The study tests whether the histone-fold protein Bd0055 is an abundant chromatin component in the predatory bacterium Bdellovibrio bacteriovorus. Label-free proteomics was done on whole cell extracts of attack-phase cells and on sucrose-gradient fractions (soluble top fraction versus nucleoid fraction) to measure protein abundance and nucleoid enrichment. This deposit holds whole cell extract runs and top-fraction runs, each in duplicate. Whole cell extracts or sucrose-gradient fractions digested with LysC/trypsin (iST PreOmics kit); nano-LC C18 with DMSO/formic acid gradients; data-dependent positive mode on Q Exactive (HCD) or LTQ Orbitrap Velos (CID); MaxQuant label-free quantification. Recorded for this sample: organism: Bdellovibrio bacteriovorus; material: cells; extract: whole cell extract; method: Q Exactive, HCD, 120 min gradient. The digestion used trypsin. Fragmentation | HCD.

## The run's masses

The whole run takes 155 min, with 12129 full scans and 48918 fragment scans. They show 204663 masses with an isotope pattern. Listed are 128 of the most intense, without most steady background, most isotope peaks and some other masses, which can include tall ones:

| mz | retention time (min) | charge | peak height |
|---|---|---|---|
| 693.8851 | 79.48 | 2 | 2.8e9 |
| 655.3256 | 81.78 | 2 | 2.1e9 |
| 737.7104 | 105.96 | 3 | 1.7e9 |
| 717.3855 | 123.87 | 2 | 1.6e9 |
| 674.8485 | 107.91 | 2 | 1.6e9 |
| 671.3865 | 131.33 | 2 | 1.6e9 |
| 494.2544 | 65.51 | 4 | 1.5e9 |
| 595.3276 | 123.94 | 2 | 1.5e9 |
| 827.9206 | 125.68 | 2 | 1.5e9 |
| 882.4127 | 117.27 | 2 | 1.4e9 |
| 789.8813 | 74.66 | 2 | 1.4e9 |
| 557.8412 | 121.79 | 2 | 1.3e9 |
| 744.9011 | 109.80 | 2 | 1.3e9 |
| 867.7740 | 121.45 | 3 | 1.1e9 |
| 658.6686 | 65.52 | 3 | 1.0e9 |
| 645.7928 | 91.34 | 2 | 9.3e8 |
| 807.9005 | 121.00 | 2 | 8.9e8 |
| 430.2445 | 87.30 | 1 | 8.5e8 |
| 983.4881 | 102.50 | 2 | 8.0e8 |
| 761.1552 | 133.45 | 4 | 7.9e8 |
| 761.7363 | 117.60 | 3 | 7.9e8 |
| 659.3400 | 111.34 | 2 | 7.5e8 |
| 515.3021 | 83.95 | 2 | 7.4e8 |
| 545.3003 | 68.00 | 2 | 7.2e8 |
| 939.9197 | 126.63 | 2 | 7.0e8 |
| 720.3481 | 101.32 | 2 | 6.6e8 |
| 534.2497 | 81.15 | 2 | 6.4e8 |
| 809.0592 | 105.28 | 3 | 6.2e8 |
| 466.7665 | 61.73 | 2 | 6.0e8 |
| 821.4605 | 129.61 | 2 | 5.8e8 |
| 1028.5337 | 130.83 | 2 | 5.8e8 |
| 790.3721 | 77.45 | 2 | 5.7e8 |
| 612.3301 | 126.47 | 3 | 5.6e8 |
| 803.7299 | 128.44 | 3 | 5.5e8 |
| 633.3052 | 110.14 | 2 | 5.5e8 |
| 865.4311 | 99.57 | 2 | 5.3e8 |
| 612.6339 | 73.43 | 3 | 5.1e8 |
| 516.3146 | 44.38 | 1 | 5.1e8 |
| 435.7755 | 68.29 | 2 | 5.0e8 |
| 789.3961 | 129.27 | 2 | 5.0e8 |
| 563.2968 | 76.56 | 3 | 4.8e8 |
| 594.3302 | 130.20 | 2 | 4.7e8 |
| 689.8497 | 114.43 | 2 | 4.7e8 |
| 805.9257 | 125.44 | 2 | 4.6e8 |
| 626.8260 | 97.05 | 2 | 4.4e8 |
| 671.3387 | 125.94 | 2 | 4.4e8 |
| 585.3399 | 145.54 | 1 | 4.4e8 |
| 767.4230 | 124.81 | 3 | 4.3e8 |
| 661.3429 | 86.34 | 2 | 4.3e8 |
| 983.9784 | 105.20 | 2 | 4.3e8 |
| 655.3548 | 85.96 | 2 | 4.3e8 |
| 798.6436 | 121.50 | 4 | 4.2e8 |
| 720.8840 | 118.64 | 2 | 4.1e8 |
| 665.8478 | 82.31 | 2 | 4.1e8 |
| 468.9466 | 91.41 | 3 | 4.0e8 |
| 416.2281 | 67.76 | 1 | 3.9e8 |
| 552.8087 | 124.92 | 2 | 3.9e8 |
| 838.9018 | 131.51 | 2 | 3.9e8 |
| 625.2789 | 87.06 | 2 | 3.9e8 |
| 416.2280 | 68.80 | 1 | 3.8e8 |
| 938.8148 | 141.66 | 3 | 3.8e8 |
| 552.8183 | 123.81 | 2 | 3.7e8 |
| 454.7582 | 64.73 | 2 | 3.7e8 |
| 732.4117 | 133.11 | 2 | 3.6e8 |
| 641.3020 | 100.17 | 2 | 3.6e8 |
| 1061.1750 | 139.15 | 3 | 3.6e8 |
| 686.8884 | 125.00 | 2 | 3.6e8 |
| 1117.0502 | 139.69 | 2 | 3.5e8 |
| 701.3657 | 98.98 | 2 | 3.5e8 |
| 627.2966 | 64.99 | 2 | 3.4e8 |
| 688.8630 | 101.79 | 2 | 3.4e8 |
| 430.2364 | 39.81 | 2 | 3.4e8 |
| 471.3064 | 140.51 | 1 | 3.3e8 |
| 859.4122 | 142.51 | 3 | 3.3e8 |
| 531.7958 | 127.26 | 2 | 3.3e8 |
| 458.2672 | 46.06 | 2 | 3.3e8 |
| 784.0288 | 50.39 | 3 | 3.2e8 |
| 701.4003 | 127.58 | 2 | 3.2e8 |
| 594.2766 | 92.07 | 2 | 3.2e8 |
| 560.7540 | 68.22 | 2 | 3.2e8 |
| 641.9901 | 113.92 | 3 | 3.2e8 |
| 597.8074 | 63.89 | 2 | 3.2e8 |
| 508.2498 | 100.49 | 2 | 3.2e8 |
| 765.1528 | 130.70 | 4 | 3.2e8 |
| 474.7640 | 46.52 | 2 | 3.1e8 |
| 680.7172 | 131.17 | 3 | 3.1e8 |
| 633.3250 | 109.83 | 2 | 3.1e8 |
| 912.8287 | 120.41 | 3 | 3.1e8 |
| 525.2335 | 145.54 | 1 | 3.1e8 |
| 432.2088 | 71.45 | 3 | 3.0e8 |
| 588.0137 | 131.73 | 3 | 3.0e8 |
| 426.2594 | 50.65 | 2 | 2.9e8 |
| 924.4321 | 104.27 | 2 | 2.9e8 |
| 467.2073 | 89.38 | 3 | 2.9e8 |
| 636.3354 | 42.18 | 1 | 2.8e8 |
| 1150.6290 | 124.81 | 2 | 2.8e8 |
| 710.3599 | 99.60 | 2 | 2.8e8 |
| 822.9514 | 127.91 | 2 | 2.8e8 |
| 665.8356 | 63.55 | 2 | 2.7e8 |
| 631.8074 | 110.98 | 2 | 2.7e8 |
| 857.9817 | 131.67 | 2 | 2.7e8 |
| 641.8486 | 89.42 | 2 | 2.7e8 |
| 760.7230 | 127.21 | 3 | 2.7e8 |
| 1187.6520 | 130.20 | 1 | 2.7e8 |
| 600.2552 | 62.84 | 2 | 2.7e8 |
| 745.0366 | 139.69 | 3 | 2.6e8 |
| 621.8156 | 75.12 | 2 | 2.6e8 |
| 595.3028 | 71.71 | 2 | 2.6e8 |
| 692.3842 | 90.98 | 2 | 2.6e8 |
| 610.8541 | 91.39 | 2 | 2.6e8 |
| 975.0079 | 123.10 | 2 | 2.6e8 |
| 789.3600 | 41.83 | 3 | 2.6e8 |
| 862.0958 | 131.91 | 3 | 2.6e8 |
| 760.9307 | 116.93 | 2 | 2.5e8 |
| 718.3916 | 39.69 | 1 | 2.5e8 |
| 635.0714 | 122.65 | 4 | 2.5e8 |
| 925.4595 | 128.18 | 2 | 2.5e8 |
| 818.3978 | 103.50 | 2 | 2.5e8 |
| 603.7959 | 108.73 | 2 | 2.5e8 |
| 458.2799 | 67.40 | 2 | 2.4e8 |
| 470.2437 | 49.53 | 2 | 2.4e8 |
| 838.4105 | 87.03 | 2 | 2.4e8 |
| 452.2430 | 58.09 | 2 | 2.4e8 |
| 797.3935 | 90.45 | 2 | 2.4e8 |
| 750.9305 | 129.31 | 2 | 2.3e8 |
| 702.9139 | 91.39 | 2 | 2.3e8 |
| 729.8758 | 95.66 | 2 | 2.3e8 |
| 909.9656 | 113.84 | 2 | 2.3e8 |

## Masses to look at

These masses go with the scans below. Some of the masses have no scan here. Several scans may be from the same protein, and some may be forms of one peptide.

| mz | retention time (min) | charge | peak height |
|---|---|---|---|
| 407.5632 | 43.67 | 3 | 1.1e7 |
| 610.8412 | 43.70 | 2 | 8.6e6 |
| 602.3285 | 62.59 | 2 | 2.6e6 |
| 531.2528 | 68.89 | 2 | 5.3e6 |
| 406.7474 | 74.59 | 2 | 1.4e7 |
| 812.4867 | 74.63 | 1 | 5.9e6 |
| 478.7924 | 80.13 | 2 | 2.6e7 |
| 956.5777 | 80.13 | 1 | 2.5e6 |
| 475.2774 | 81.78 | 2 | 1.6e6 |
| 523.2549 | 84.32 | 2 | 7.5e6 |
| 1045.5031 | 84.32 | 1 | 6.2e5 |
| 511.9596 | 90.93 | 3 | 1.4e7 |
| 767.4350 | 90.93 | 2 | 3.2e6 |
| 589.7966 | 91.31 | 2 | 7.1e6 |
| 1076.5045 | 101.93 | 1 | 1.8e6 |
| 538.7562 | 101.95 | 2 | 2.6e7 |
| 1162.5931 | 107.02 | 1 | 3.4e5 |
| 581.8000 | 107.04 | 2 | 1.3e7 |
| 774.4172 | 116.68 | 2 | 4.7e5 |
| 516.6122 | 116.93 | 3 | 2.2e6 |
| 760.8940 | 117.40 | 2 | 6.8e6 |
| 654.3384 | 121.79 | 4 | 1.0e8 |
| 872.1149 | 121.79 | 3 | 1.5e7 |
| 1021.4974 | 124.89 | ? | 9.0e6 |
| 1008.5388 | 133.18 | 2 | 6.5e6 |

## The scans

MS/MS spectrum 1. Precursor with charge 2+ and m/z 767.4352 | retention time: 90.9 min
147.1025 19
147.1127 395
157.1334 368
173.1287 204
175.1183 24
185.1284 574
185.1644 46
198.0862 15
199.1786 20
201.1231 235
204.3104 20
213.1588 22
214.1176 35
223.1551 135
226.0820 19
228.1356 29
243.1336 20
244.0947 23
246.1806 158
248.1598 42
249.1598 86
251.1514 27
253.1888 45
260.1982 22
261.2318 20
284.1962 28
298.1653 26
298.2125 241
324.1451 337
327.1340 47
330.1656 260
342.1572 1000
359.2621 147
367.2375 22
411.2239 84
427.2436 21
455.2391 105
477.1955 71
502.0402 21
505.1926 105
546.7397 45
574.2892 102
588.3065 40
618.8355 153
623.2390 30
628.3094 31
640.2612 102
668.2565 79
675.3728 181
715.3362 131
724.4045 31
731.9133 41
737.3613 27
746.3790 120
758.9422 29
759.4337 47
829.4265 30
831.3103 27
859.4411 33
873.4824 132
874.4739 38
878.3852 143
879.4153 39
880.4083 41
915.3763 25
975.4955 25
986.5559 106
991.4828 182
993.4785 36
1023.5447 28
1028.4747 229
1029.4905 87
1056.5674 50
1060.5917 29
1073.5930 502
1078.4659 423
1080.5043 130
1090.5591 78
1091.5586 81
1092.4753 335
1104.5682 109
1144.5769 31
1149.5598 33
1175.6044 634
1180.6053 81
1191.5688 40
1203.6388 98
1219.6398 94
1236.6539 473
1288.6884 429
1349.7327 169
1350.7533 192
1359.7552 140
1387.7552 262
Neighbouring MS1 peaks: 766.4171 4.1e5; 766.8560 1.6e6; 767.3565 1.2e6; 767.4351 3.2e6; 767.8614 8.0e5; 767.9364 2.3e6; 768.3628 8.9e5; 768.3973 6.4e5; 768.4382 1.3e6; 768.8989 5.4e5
Peak annotations:
ion	m/z
y1 +K	147.1127
y2 +V	246.1806
y3 +L	359.2621
y6 +RED	759.4337
y7 +N	873.4824
y8 +I	986.5559
y9 +S	1073.5930
y10 +Y	1236.6539
y10(2+)	618.8355
y11 +L	1349.7327
y11(2+)	675.3728
y12(2+) +L	731.9133
b2 +AL	185.1284
b3 +L	298.2125
b10	1175.6044
b10(2+)	588.3065
b11 +L	1288.6884
b12 +V	1387.7552
y9-NH3	1056.5674
y10-NH3	1219.6398
a2	157.1334
a12	1359.7552
internal-SI-CO	173.1287
internal-LV-CO	185.1644
internal-SI	201.1231
internal-LV	213.1588
internal-IN	228.1356
Assignment: ALLYSINREDLVK
How sure: almost certain
Source protein: ABC transporter, substrate binding protein (appA, Q6ML31)
Further peaks fit a co-eluting peptide: GFHIPEDYYYTK [z=2] - y2 248.1598, b3 342.1572, y3 411.2239, b4 455.2391, y4 574.2892, y8 1078.4659

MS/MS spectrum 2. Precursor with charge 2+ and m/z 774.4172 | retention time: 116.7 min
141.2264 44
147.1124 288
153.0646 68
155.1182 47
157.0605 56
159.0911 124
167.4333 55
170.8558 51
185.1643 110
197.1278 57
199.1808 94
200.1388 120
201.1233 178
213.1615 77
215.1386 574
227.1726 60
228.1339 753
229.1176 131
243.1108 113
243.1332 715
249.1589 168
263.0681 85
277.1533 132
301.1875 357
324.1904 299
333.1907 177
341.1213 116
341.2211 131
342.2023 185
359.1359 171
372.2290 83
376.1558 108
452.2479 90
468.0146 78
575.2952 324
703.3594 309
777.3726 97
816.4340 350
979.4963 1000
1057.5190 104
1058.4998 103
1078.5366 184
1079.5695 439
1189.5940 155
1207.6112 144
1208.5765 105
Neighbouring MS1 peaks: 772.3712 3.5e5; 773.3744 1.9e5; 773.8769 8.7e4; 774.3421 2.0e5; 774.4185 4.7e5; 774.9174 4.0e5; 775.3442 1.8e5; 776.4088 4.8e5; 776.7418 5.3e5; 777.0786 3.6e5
Peak annotations:
ion	m/z
y1 +K	147.1124
y2 +W	333.1907
y4 +NQ	575.2952
y6 +LQ	816.4340
y7 +Y	979.4963
b2 +EL	243.1332
b3 +V	342.2023
y9-NH3	1189.5940
b3-H2O	324.1904
b4-H2O	452.2479
a2	215.1386
internal-VQ-CO	200.1388
internal-VQ	228.1339
internal-YL-CO	249.1589
internal-YL	277.1533
imm. W	159.0911
Assignment: ELVQVYLQNQWK
How sure: almost certain
Source protein: ABC transporter, substrate binding protein (appA, Q6ML31)

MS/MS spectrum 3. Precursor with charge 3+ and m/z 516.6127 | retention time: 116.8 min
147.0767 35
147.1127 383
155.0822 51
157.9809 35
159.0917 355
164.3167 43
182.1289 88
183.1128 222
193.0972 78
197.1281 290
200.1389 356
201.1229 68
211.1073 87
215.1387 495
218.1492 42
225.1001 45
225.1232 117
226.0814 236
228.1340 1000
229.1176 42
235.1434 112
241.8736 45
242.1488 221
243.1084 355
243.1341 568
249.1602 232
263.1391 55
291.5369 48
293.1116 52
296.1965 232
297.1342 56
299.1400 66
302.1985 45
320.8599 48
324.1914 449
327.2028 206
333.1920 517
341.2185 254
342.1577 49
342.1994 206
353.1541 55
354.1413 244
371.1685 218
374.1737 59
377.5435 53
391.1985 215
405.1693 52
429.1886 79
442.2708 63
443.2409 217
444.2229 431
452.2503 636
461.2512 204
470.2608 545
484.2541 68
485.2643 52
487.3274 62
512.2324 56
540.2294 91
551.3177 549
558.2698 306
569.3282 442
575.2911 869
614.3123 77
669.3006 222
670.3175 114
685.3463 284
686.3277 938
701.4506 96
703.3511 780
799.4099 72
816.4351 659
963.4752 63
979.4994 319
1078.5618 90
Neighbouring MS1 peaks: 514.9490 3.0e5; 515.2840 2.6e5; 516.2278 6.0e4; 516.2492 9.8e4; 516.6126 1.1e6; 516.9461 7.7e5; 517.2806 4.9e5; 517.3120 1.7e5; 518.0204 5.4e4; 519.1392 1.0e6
Same neutral mass as scan 2, in a different charge state and at about the same time. Recurring here: that scan's b2, b3, y1, y2, y4, y6 and y7.
Peak annotations:
ion	m/z
y1 +K	147.1127
y2 +W	333.1920
y3 +Q	461.2512
y4 +N	575.2911
y5 +Q	703.3511
y6 +L	816.4351
y7 +Y	979.4994
y8 +V	1078.5618
b2 +EL	243.1341
b3 +V	342.1994
b4 +Q	470.2608
b5 +V	569.3282
y3-H2O	443.2409
y3-NH3	444.2229
y4-NH3	558.2698
y5-NH3	686.3277
y6-NH3	799.4099
b2-H2O	225.1232
b3-H2O	324.1914
b4-H2O	452.2503
b5-H2O	551.3177
a2	215.1387
internal-VQ-CO	200.1389
internal-VQ	228.1340
internal-VY-CO	235.1434
internal-LQ	242.1488
internal-QN	243.1084
internal-VY	263.1391
internal-VQV	327.2028
internal-LVQ	341.2185
internal-QNQ	371.1685
internal-QVY	391.1985
internal-NQW	429.1886
internal-LQNQ	484.2541
imm. W	159.0917
Assignment: ELVQVYLQNQWK
How sure: almost certain
Source protein: ABC transporter, substrate binding protein (appA, Q6ML31)

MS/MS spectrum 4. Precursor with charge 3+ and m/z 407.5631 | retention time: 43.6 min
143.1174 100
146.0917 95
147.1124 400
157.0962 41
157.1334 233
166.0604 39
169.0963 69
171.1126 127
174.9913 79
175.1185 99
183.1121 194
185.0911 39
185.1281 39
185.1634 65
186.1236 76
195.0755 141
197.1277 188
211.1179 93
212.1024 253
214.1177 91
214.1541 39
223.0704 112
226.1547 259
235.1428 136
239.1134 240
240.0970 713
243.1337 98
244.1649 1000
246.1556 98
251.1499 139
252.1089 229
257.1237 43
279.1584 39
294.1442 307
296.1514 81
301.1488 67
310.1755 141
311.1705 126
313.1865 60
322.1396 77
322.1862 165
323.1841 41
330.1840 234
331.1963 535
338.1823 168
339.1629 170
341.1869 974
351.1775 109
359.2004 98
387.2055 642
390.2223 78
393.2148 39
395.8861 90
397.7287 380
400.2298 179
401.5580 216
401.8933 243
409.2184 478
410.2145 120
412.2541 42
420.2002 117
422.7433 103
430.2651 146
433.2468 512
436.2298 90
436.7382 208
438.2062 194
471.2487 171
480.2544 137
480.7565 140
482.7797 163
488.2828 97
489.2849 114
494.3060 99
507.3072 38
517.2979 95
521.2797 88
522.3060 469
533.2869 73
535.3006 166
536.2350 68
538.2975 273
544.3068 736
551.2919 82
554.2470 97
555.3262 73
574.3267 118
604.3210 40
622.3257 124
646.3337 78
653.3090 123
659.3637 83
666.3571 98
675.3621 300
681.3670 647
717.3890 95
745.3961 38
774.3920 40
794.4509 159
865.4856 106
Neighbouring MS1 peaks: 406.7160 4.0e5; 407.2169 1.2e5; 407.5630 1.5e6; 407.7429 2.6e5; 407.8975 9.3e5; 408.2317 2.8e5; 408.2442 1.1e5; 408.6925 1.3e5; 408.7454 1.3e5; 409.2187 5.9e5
Peak annotations:
ion	m/z
y1 +K	147.1124
y2 +P	244.1649
y3 +S	331.1963
y4 +V	430.2651
y5 +N	544.3068
y6 +H	681.3670
y6(2+)	341.1869
y7 +L	794.4509
y7(2+)	397.7287
y8 +A	865.4856
y8(2+)	433.2468
y9(2+) +V	482.7797
b2 +QQ	257.1237
y2-H2O	226.1547
y3-H2O	313.1865
y3-H2O(2+)	157.0962
y4-H2O	412.2541
y10-NH3(2+)	538.2975
b2-H2O	239.1134
b2-NH3	240.0970
b3-H2O	338.1823
b3-NH3	339.1629
b4-H2O	409.2184
b5-H2O	522.3060
b6-H2O	659.3637
b6-H2O(2+)	330.1840
b7-NH3	774.3920
b7-H2O(2+)	387.2055
b8-H2O(2+)	436.7382
b9-H2O(2+)	480.2544
precursor-H2O(3+)	401.5580
internal-VA-CO	143.1174
internal-AL-CO	157.1334
internal-VA	171.1126
internal-SP	185.0911
internal-AL	185.1281
internal-NV-CO	186.1236
internal-NV	214.1177
internal-LH	251.1499
internal-HN	252.1089
internal-NVS	301.1488
internal-ALH	322.1862
internal-HNV	351.1775
internal-ALHN	436.2298
internal-HNVS	438.2062
precursor-H2O(3+) 13C	401.8933
b9-H2O(2+) 13C	480.7565
Assignment: QQVALHNVSPK
How sure: about even
Alternatives: QQVAIHNVSPK (about even)
Mass alone cannot separate the I and L versions.
Source protein: ABC transporter, substrate binding protein (appA, Q6ML31)

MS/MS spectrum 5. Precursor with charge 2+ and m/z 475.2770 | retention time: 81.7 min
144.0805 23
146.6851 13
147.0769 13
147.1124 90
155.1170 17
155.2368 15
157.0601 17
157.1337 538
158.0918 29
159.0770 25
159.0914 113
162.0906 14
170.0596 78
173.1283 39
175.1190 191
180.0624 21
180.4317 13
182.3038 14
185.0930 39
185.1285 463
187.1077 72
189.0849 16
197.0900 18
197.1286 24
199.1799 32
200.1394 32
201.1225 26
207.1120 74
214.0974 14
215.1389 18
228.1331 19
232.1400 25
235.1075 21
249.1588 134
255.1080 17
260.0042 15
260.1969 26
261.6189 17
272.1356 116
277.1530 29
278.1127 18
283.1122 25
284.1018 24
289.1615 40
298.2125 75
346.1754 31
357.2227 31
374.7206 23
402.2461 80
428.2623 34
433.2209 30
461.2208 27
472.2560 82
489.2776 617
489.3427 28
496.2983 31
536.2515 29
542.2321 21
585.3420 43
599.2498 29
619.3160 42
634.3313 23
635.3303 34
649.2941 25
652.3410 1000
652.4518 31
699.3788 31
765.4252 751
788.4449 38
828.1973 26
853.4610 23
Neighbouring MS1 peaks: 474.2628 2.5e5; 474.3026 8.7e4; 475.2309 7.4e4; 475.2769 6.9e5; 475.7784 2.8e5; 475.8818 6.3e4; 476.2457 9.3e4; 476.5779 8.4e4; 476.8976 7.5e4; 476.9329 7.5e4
Compared with scan 1, the neutral mass is about 584.32 Da lighter. The peaks in common include that scan's b2 and b3. Moved by the same mass: that scan's y6 to 175.1190 (y1 here), y7 to 289.1615 (y2 here), y8 to 402.2461 (y3 here), y9 to 489.2776 (y4 here), y10 to 652.3410 (y5 here).
Peak annotations:
ion	m/z
y1 +R	175.1190
y2 +N	289.1615
y3 +I	402.2461
y4 +S	489.2776
y5 +Y	652.3410
y6 +L	765.4252
b2 +AL	185.1285
b3 +L	298.2125
y1-NH3	158.0918
y2-NH3	272.1356
y4-NH3	472.2560
y5-H2O	634.3313
a2	157.1337
internal-SI-CO	173.1283
internal-IN-CO	200.1394
internal-SI	201.1225
internal-IN	228.1331
internal-LY-CO	249.1588
internal-LY	277.1530
Assignment: ALLYSINR
How sure: almost certain
Source protein: ABC transporter, substrate binding protein (appA, Q6ML31)

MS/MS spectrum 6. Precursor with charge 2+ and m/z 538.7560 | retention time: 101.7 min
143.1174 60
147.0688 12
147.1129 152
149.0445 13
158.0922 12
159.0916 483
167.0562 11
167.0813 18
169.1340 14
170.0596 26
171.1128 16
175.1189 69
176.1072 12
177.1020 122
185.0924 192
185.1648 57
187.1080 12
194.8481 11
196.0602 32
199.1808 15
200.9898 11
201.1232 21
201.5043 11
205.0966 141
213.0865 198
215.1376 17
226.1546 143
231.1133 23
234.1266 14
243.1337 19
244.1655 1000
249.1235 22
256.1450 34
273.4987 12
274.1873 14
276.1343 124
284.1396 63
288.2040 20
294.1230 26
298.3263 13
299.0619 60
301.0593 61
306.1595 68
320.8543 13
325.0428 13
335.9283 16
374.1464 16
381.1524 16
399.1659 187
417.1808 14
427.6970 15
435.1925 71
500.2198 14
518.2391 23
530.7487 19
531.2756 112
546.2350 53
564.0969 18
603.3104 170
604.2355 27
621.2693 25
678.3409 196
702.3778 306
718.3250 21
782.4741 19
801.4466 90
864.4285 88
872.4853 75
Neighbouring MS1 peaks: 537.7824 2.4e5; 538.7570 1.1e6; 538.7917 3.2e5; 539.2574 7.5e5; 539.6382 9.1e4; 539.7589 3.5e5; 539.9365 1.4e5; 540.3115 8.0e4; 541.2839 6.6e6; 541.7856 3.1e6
Peak annotations:
ion	m/z
y1 +K	147.1129
y2 +P	244.1655
y5 +TAD	531.2756
y6 +F	678.3409
y7 +W	864.4285
b2 +DP	213.0865
b3 +W	399.1659
b4 +F	546.2350
b6 +TA	718.3250
y2-H2O	226.1546
b3-H2O	381.1524
a2	185.0924
a4	518.2391
internal-FT-H2O	231.1133
internal-FT	249.1235
internal-PW-CO	256.1450
internal-PW	284.1396
imm. W	159.0916
Assignment: DPWFTADPK
How sure: almost certain
Source protein: ABC transporter, substrate binding protein (appA, Q6ML31)

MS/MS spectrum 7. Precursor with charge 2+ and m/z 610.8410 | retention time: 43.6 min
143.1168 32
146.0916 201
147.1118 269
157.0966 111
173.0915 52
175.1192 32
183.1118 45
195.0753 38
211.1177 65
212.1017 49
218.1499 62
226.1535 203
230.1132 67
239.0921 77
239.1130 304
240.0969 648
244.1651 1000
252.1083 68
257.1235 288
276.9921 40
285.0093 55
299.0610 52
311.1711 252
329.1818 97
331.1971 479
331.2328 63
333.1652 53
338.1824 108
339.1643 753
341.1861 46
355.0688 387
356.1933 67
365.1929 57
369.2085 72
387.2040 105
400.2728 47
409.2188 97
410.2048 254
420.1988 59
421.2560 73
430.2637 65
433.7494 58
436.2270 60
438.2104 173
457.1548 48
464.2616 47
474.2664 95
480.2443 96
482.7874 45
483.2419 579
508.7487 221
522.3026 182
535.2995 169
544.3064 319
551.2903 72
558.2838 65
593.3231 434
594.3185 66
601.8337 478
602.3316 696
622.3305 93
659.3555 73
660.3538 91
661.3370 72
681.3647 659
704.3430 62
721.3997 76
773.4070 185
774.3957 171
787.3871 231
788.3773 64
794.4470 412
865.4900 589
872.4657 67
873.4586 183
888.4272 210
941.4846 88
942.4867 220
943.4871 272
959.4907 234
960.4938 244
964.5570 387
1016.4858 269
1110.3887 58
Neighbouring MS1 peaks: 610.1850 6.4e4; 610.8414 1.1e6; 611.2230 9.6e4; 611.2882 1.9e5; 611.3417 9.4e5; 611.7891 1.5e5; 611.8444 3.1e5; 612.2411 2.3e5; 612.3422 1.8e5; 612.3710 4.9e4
Peak annotations:
ion	m/z
y1 +K	147.1118
y2 +P	244.1651
y3 +S	331.1971
y4 +V	430.2637
y5 +N	544.3064
y6 +H	681.3647
y6(2+)	341.1861
y7 +L	794.4470
y8 +A	865.4900
y9 +V	964.5570
y9(2+)	482.7874
b2 +QQ	257.1235
b3 +V	356.1933
y2-H2O	226.1535
y9-NH3(2+)	474.2664
b2-H2O	239.1130
b2-NH3	240.0969
b3-H2O	338.1824
b3-NH3	339.1643
b4-H2O	409.2188
b4-NH3	410.2048
b5-H2O	522.3026
b6-H2O	659.3555
b6-NH3	660.3538
b7-H2O	773.4070
b7-NH3	774.3957
b7-H2O(2+)	387.2040
b8-H2O	872.4657
b8-NH3	873.4586
b9-H2O	959.4907
b9-NH3	960.4938
precursor-H2O(2+)	601.8337
precursor-NH3(2+)	602.3316
internal-HN	252.1083
internal-LHN	365.1929
internal-VALH	421.2560
internal-ALHN	436.2270
internal-HNVS	438.2104
internal-LHNV	464.2616
Assignment: QQVALHNVSPK
How sure: about even
Alternatives: QQVAIHNVSPK (about even)
Mass alone cannot separate the I and L versions.
Source protein: ABC transporter, substrate binding protein (appA, Q6ML31)

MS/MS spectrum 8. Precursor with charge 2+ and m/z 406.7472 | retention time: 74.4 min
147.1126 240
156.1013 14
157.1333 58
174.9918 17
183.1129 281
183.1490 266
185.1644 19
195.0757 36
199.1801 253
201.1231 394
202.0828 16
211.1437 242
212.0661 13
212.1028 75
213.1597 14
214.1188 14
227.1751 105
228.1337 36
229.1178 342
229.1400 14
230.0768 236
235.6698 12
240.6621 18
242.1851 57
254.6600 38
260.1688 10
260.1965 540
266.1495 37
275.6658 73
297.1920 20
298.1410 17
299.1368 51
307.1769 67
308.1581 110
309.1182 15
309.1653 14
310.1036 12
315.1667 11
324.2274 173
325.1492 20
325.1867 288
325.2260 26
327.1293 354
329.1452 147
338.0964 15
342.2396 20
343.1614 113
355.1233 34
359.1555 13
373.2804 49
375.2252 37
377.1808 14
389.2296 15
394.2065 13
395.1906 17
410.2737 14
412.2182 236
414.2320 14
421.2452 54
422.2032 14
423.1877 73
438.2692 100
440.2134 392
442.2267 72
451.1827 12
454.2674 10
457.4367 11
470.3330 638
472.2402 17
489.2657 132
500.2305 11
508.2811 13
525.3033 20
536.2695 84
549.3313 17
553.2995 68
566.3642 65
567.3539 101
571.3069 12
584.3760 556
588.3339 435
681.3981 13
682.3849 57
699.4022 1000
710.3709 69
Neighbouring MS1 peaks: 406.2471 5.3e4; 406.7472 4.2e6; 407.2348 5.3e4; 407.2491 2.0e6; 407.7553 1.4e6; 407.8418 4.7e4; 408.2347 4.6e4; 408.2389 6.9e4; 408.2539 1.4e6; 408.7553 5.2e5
Peak annotations:
ion	m/z
y1 +K	147.1126
y2 +L	260.1965
y3 +I	373.2804
y4 +P	470.3330
y4(2+)	235.6698
y5 +N	584.3760
y6 +D	699.4022
b2 +LD	229.1178
b3 +N	343.1614
b4 +P	440.2134
b5 +I	553.2995
y2-H2O	242.1851
y5-NH3	567.3539
y6-H2O	681.3981
b3-H2O	325.1492
b4-H2O	422.2032
b4-NH3	423.1877
b5-NH3	536.2695
a2	201.1231
a3	315.1667
a4	412.2182
a5	525.3033
internal-PI-CO	183.1490
internal-IL-CO	199.1801
internal-DN-CO	202.0828
internal-PI	211.1437
internal-NP	212.1028
internal-IL	227.1751
internal-DN	230.0768
internal-PIL	324.2274
internal-NPI	325.1867
internal-DNP	327.1293
internal-NPIL	438.2692
Assignment: LDNPILK
How sure: almost certain
Source protein: ABC transporter, substrate binding protein (appA, Q6ML31)

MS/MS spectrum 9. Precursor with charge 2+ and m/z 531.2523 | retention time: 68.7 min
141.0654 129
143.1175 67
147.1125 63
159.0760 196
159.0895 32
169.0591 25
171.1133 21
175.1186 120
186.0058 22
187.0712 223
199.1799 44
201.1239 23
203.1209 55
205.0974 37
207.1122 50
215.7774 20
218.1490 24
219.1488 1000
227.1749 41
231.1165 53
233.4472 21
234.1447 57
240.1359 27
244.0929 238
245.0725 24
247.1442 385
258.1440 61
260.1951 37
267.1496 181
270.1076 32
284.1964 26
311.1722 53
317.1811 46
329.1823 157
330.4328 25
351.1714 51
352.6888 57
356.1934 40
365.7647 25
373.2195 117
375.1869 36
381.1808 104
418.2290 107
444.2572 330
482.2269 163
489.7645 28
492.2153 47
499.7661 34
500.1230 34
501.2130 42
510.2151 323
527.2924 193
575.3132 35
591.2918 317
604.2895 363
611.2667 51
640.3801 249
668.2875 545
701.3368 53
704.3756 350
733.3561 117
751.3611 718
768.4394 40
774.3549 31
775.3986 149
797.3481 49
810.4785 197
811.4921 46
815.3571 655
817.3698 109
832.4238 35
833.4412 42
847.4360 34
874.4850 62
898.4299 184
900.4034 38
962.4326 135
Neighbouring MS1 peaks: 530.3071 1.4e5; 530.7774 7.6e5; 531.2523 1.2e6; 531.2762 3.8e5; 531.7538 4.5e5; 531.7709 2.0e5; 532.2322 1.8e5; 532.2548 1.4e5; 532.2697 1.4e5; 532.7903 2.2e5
Peak annotations:
ion	m/z
y1 +K	147.1125
y2 +S	234.1447
y3 +M(+15.99)	381.1808
y4 +T	482.2269
y5 +E	611.2667
y6 +G	668.2875
y7 +F	815.3571
y8 +F	962.4326
b2 +VF	247.1442
y3-CH4SO	317.1811
y4-CH4SO	418.2290
y6-CH4SO	604.2895
y7-CH4SO	751.3611
y7-H2O	797.3481
y8-CH4SO	898.4299
a2	219.1488
Assignment: VFFGETM(+15.99)SK
How sure: almost certain
Source protein: ABC transporter, substrate binding protein (appA, Q6ML31)
Further peaks fit a co-eluting peptide: GEGLLM(+15.99)APTR [z=2] - y1 175.1186, b2 187.0712, b3 244.0929, y3 373.2195, y4 444.2572, y5 591.2918, y6 704.3756, y8 874.4850

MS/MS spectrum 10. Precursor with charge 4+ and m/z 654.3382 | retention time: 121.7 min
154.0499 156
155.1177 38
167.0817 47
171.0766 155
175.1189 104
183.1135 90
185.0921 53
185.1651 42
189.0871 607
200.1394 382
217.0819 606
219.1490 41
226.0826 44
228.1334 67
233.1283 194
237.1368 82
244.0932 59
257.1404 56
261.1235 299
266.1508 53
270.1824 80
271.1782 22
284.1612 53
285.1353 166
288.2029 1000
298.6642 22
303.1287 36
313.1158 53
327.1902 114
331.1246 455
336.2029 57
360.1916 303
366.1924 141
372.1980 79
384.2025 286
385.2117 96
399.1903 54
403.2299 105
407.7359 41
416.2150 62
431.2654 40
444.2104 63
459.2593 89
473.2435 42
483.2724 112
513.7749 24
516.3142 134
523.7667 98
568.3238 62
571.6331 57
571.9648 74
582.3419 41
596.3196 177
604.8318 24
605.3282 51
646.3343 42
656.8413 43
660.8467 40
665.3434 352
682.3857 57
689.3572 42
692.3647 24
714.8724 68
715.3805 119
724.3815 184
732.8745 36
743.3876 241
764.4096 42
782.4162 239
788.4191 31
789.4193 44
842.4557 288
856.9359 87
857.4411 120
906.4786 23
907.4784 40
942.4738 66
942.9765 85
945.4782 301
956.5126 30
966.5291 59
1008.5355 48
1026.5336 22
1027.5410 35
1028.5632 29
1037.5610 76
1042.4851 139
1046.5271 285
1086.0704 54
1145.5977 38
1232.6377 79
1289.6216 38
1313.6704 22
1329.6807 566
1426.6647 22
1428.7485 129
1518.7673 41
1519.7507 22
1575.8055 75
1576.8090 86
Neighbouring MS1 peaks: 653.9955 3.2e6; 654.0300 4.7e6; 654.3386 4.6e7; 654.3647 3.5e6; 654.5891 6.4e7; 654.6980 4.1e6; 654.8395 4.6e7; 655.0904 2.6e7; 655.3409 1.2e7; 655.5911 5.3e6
Peak annotations:
ion	m/z
y1 +R	175.1189
y2 +L	288.2029
y3 +D	403.2299
y4 +I	516.3142
y5(2+) +H	327.1902
y6 +E	782.4162
y7 +Y	945.4782
y7(2+)	473.2435
y8 +T	1046.5271
y8(2+)	523.7667
y9 +V	1145.5977
y10 +S	1232.6377
y11 +P	1329.6807
y11(2+)	665.3434
y12 +V	1428.7485
y12(2+)	714.8724
y13 +F	1575.8055
y13(2+)	788.4191
y14(2+) +H	856.9359
y14(3+)	571.6331
y15(2+) +V	906.4786
y18(2+) +PYV	1086.0704
y18(3+)	724.3815
b2 +SE	217.0819
b3 +N	331.1246
b4 +L	444.2104
y2-NH3	271.1782
y6-H2O	764.4096
b3-H2O	313.1158
a2	189.0871
a3	303.1287
a4	416.2150
internal-PS-H2O	167.0817
internal-PS	185.0921
internal-NL-CO	200.1394
internal-EN-H2O	226.0826
internal-NL	228.1334
internal-PY-CO	233.1283
internal-VH	237.1368
internal-EN	244.0932
internal-HF-CO	257.1404
internal-PY	261.1235
internal-VPS-H2O	266.1508
internal-VPS	284.1612
internal-HF	285.1353
internal-VVH	336.2029
internal-PYV	360.1916
internal-VHF	384.2025
internal-PYVV	459.2593
internal-VVHF	483.2724
internal-PYVVH	596.3196
internal-PYVVHF	743.3876
y14(3+) 13C	571.9648
y14(2+) 13C	857.4411
y13 13C	1576.8090
Assignment: SENLPYVVHFVPSVTYEHIDLR
How sure: almost certain
Source protein: ABC transporter, substrate binding protein (appA, Q6ML31)

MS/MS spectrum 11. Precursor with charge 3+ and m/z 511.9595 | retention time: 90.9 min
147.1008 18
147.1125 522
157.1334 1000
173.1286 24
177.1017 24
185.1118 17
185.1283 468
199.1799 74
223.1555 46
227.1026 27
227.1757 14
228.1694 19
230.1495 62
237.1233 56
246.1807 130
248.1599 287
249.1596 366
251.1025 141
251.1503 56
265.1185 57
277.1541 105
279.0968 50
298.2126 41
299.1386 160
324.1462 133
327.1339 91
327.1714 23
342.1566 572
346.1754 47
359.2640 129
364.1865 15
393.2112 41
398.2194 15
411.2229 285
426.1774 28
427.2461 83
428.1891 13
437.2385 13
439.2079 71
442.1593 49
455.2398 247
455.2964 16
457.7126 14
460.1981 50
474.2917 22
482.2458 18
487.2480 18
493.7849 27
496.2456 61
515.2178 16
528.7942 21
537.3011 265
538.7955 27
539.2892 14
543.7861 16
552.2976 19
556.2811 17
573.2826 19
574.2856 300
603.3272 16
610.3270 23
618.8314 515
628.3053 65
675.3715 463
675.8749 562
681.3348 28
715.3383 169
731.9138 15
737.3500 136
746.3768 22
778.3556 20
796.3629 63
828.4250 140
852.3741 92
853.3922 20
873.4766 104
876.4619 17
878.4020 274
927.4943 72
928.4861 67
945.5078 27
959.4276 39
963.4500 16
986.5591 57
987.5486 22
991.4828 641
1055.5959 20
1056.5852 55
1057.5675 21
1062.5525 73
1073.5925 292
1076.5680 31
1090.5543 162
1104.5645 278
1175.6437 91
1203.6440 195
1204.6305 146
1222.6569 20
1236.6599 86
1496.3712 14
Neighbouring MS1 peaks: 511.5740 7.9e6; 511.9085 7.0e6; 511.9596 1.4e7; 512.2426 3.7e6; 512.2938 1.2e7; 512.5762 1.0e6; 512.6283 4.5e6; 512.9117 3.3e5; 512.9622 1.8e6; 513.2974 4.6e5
Same neutral mass as scan 1, at another charge and at about the same time. Shared peaks include scan 1's y3, y7, y8, y9, y10, y10(2+), y11(2+) and y12(2+).
Peak annotations:
ion	m/z
y1 +K	147.1125
y2 +V	246.1807
y3 +L	359.2640
y4 +D	474.2917
y5 +E	603.3272
y7 +NR	873.4766
y7(2+)	437.2385
y8 +I	986.5591
y8(2+)	493.7849
y9 +S	1073.5925
y9(2+)	537.3011
y10 +Y	1236.6599
y10(2+)	618.8314
y11(2+) +L	675.3715
y12(2+) +L	731.9138
b2 +AL	185.1283
b3 +L	298.2126
y2-H2O	228.1694
a2	157.1334
internal-LYS-H2O	346.1754
internal-LYS	364.1865
internal-NRED	515.2178
y11(2+) 13C	675.8749
Assignment: ALLYSINREDLVK
How sure: almost certain
Source protein: ABC transporter, substrate binding protein (appA, Q6ML31)
Further peaks fit a co-eluting peptide: GFHIPEDYYYTK [z=3] - y2 248.1599, b3 342.1566, y3 411.2229, b4 455.2398, y4 574.2856, b6 681.3348, y5 737.3500, b7 796.3629, y6 852.3741, b8 959.4276

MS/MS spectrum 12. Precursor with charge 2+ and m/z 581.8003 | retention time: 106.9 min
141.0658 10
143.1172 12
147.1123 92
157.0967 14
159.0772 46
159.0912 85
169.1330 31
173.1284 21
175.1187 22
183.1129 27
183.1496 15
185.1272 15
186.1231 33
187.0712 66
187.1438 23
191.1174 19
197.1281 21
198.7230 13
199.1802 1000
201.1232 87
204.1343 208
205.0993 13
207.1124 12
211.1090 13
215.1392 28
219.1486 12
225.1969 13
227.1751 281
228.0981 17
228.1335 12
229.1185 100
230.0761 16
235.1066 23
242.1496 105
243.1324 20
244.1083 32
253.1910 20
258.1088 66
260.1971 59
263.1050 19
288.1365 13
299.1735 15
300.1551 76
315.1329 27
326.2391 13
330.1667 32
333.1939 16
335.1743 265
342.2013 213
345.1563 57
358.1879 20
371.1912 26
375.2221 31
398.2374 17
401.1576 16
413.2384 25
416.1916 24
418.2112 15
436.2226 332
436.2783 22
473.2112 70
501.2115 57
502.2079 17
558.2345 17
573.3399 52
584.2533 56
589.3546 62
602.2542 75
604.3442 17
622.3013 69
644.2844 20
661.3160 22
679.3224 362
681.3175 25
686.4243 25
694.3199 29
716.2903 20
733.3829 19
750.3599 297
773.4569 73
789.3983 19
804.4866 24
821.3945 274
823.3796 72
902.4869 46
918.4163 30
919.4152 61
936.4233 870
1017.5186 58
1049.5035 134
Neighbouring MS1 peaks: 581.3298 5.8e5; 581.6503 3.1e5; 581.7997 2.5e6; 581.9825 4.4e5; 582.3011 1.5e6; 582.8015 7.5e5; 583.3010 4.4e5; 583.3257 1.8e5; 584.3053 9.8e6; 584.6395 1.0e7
Peak annotations:
ion	m/z
y1 +K	147.1123
y2 +G	204.1343
y3 +M	335.1743
y4 +T	436.2226
y5 +W	622.3013
y6 +G	679.3224
y7 +A	750.3599
y8 +A	821.3945
y9 +D	936.4233
y10 +L	1049.5035
b2 +LL	227.1751
b3 +D	342.2013
b4 +A	413.2384
y2-H2O	186.1231
y4-H2O	418.2112
y6-H2O	661.3160
y9-H2O	918.4163
a2	199.1802
internal-DA-CO	159.0772
internal-DA	187.0712
internal-LD-CO	201.1232
internal-LD	229.1185
internal-GW	244.1083
internal-DAA	258.1088
internal-WT	288.1365
internal-LDA	300.1551
internal-GWT	345.1563
internal-LDAA	371.1912
internal-AGWT	416.1916
imm. W	159.0912
Assignment: LLDAAGWTMGK
How sure: almost certain
Source protein: ABC transporter, substrate binding protein (appA, Q6ML31)

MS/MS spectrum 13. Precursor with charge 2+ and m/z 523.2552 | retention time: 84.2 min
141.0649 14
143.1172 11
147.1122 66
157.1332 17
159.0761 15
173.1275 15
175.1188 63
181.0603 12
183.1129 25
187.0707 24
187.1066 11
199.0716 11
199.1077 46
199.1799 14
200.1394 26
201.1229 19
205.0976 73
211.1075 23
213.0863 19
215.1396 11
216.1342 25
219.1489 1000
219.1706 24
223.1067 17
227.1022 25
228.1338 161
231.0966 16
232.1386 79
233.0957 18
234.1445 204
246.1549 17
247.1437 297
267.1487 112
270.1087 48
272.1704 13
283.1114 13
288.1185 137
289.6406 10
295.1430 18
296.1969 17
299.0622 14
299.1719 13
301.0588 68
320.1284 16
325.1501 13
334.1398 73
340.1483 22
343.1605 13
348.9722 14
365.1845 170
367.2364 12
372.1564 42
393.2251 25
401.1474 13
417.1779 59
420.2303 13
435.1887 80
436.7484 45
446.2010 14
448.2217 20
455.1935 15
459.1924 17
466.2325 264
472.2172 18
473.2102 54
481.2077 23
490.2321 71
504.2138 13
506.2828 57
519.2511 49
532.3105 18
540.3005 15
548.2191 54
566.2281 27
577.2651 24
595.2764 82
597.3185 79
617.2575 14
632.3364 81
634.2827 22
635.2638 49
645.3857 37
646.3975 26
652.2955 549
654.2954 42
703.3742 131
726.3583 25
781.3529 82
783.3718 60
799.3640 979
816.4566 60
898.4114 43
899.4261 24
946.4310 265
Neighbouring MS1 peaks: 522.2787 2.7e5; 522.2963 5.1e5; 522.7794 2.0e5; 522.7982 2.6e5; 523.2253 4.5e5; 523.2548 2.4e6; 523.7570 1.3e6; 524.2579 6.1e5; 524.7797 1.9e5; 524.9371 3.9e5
Against scan 9, this peptide measures about 15.99 Da lighter. Recurring here: that scan's b2, y1 and y2. Shifted by that mass: scan 9's y3 to 365.1845, y4 to 466.2325, y5 to 595.2764, y6 to 652.2955, y7 to 799.3640.
Peak annotations:
ion	m/z
y1 +K	147.1122
y2 +S	234.1445
y3 +M	365.1845
y4 +T	466.2325
y5 +E	595.2764
y6 +G	652.2955
y7 +F	799.3640
y8 +F	946.4310
b2 +VF	247.1437
y2-H2O	216.1342
y4-H2O	448.2217
y5-H2O	577.2651
y6-H2O	634.2827
y6-NH3	635.2638
y7-H2O	781.3529
a2	219.1489
internal-GE-CO	159.0761
internal-GE	187.0707
internal-FG	205.0976
internal-ET-H2O	213.0863
internal-ET	231.0966
internal-TM	233.0957
internal-FF-CO	267.1487
internal-GET-H2O	270.1087
internal-GET	288.1185
internal-FF	295.1430
internal-TMS	320.1284
internal-FGE	334.1398
internal-FGET	435.1887
internal-FFGE	481.2077
Assignment: VFFGETMSK
How sure: almost certain
Source protein: ABC transporter, substrate binding protein (appA, Q6ML31)

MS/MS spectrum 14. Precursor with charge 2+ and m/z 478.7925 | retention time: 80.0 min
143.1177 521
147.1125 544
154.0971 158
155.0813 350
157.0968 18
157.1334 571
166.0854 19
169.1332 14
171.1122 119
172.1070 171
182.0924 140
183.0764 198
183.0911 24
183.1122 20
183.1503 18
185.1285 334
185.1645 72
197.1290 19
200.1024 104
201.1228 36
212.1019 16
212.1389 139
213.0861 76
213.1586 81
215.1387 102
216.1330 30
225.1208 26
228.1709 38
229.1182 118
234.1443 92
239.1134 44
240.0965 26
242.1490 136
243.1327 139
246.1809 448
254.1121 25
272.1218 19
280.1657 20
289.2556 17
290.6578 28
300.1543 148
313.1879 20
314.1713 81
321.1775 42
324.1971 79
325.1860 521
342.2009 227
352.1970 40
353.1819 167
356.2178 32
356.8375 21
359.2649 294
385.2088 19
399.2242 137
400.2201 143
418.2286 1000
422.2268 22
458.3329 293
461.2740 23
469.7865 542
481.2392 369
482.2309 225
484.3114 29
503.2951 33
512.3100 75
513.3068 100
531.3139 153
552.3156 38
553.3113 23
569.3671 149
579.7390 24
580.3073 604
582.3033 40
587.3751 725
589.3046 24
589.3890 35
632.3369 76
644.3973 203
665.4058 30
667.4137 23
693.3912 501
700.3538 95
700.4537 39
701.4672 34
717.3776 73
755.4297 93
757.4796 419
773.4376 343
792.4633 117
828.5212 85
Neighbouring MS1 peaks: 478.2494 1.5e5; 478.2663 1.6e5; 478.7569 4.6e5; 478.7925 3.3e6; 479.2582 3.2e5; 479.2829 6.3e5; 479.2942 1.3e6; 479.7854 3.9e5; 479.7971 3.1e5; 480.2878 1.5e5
Peak annotations:
ion	m/z
y1 +K	147.1125
y2 +V	246.1809
y3 +L	359.2649
y4 +V	458.3329
y5 +E	587.3751
y6 +I	700.4537
y7 +G	757.4796
y8 +A	828.5212
b2 +QA	200.1024
y2-H2O	228.1709
y5-H2O	569.3671
b2-H2O	182.0924
b2-NH3	183.0764
b3-H2O	239.1134
b3-NH3	240.0965
b4-H2O	352.1970
b4-NH3	353.1819
b5-H2O	481.2392
b6-H2O	580.3073
b7-H2O	693.3912
b8-H2O	792.4633
a2	172.1070
precursor-H2O(2+)	469.7865
internal-GI-CO	143.1177
internal-GI	171.1122
internal-VL-CO	185.1645
internal-EV-CO	201.1228
internal-VL	213.1586
internal-IE-CO	215.1387
internal-IE-H2O	225.1208
internal-EV	229.1182
internal-AGI	242.1490
internal-IE	243.1327
internal-GIE	300.1543
internal-IEV	342.2009
internal-GIEV	399.2242
Assignment: QAGIEVLVK
How sure: almost certain
Source protein: ABC transporter, substrate binding protein (appA, Q6ML31)
Further peaks fit a co-eluting peptide: ALEIIPSSK [z=2] - b2 185.1285, y2 234.1443, b3 314.1713, y3 321.1775, y4 418.2286, y5 531.3139, y6 644.3973, y7 773.4376

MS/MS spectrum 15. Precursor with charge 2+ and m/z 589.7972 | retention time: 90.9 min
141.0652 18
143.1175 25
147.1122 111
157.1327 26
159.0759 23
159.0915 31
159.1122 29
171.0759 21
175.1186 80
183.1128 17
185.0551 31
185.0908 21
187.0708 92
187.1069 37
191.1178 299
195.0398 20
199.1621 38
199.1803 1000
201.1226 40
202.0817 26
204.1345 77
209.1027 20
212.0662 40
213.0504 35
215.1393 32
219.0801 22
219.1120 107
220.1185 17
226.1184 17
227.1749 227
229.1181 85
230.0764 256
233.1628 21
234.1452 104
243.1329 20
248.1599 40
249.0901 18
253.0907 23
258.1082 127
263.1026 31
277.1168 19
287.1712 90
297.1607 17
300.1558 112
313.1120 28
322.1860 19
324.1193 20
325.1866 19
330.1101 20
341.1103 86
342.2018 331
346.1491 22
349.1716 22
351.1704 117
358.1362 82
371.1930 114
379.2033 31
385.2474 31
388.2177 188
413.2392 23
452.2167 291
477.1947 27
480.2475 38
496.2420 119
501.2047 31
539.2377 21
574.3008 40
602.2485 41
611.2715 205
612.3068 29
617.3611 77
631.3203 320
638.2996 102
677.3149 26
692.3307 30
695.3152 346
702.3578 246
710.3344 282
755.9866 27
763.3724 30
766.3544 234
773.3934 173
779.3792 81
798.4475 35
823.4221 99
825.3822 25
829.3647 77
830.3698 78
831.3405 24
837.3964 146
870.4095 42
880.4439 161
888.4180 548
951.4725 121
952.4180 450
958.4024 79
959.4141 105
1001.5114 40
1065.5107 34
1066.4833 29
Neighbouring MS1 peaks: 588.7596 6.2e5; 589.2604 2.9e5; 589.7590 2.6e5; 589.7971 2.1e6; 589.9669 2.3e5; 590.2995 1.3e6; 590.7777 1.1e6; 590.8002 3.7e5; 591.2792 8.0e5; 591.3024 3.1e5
Against scan 12, the neutral mass is about 15.99 Da heavier. Recurring here: scan 12's b2, b3, b4, y1 and y2. Shifted by that mass: that scan's y3 to 351.1704, y4 to 452.2167, y5 to 638.2996, y6 to 695.3152, y7 to 766.3544.
Peak annotations:
ion	m/z
y1 +K	147.1122
y2 +G	204.1345
y3 +M(+15.99)	351.1704
y4 +T	452.2167
y5 +W	638.2996
y6 +G	695.3152
y7 +A	766.3544
y8 +A	837.3964
y9 +D	952.4180
y10 +L	1065.5107
b2 +LL	227.1749
b3 +D	342.2018
b4 +A	413.2392
y2-NH3	187.1069
y3-CH4SO	287.1712
y4-CH4SO	388.2177
y5-CH4SO	574.3008
y6-CH4SO	631.3203
y6-H2O	677.3149
y7-CH4SO	702.3578
y8-CH4SO	773.3934
y9-CH4SO	888.4180
a2	199.1803
a4	385.2474
internal-DAA	258.1082
internal-LDA	300.1558
internal-LDAA	371.1930
imm. W	159.0915
Assignment: LLDAAGWTM(+15.99)GK
How sure: almost certain
Source protein: ABC transporter, substrate binding protein (appA, Q6ML31)
Further peaks fit a co-eluting peptide: DNAGIVDFDSK [z=2] - b2 230.0764, y2 234.1452, y3 349.1716, b4 358.1362, y4 496.2420, y6 710.3344, y7 823.4221, y8 880.4439, y9 951.4725

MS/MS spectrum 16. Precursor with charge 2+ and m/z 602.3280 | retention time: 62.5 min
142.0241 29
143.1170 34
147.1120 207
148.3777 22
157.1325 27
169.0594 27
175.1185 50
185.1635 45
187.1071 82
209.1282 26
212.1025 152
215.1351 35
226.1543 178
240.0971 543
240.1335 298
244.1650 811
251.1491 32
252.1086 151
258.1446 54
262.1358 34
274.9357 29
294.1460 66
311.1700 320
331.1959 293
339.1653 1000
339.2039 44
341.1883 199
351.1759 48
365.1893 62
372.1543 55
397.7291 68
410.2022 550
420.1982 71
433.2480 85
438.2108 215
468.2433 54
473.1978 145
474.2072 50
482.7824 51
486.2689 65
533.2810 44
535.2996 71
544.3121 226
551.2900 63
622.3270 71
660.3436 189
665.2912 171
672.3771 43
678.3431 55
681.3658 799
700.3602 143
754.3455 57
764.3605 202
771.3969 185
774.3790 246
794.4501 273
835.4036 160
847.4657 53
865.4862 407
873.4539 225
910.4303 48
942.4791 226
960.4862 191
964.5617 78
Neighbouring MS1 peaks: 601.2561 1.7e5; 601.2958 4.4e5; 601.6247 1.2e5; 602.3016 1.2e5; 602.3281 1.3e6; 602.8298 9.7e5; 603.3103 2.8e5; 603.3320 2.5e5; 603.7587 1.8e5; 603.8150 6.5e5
Peak annotations:
ion	m/z
y1 +K	147.1120
y2 +P	244.1650
y3 +S	331.1959
y5 +NV	544.3121
y6 +H	681.3658
y6(2+)	341.1883
y7 +L	794.4501
y7(2+)	397.7291
y8 +A	865.4862
y8(2+)	433.2480
y9 +V	964.5617
y9(2+)	482.7824
b2 +(-17.03)-QQ	240.0971
b3 +V	339.1653
b4 +A	410.2022
b6 +LH	660.3436
b7 +N	774.3790
b8 +V	873.4539
b9 +S	960.4862
y2-H2O	226.1543
b9-H2O	942.4791
a2	212.1025
a3	311.1700
internal-VS	187.1071
internal-LH	251.1491
internal-HN	252.1086
internal-HNV	351.1759
internal-LHN	365.1893
internal-HNVS	438.2108
Assignment: (-17.03)-QQVALHNVSPK
How sure: about even
Alternatives: (-17.03)-QQVAIHNVSPK (about even)
Mass alone cannot separate the I and L versions.
Source protein: ABC transporter, substrate binding protein (appA, Q6ML31)

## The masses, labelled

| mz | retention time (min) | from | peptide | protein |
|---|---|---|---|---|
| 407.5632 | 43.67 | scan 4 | QQVALHNVSPK (I or L uncertain) | appA |
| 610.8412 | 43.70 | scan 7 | QQVALHNVSPK (I or L uncertain) | appA |
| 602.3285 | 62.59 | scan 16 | (-17.03)-QQVALHNVSPK (I or L uncertain) | appA |
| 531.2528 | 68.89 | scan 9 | VFFGETM(+15.99)SK | appA |
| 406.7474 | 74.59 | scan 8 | LDNPILK | appA |
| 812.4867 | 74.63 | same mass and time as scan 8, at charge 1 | LDNPILK | appA |
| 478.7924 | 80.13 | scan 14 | QAGIEVLVK | appA |
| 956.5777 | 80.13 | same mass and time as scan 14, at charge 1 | QAGIEVLVK | appA |
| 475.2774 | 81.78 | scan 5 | ALLYSINR | appA |
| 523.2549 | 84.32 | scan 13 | VFFGETMSK | appA |
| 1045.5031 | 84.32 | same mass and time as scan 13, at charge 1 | VFFGETMSK | appA |
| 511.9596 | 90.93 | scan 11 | ALLYSINREDLVK | appA |
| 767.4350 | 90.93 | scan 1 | ALLYSINREDLVK | appA |
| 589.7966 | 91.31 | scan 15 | LLDAAGWTM(+15.99)GK | appA |
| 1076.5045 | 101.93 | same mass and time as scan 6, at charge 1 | DPWFTADPK | appA |
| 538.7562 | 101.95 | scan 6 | DPWFTADPK | appA |
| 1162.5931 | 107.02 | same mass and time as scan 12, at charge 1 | LLDAAGWTMGK | appA |
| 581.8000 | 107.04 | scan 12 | LLDAAGWTMGK | appA |
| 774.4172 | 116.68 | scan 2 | ELVQVYLQNQWK | appA |
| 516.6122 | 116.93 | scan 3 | ELVQVYLQNQWK | appA |
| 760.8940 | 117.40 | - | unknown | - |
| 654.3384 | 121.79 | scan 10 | SENLPYVVHFVPSVTYEHIDLR | appA |
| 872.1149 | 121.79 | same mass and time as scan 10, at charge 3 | SENLPYVVHFVPSVTYEHIDLR | appA |
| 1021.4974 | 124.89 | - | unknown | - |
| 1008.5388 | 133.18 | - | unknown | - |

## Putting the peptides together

- Scans 1, 2, 3, 4, 5, 6, 7, 8, 9, 10, 11, 12, 13, 14, 15 and 16: 10 peptides of ABC transporter, substrate binding protein (appA, Q6ML31). These scans cover residues 288-316, 323-335, 342-361, 376-386, 411-431 and 437-445 of its 564 residues.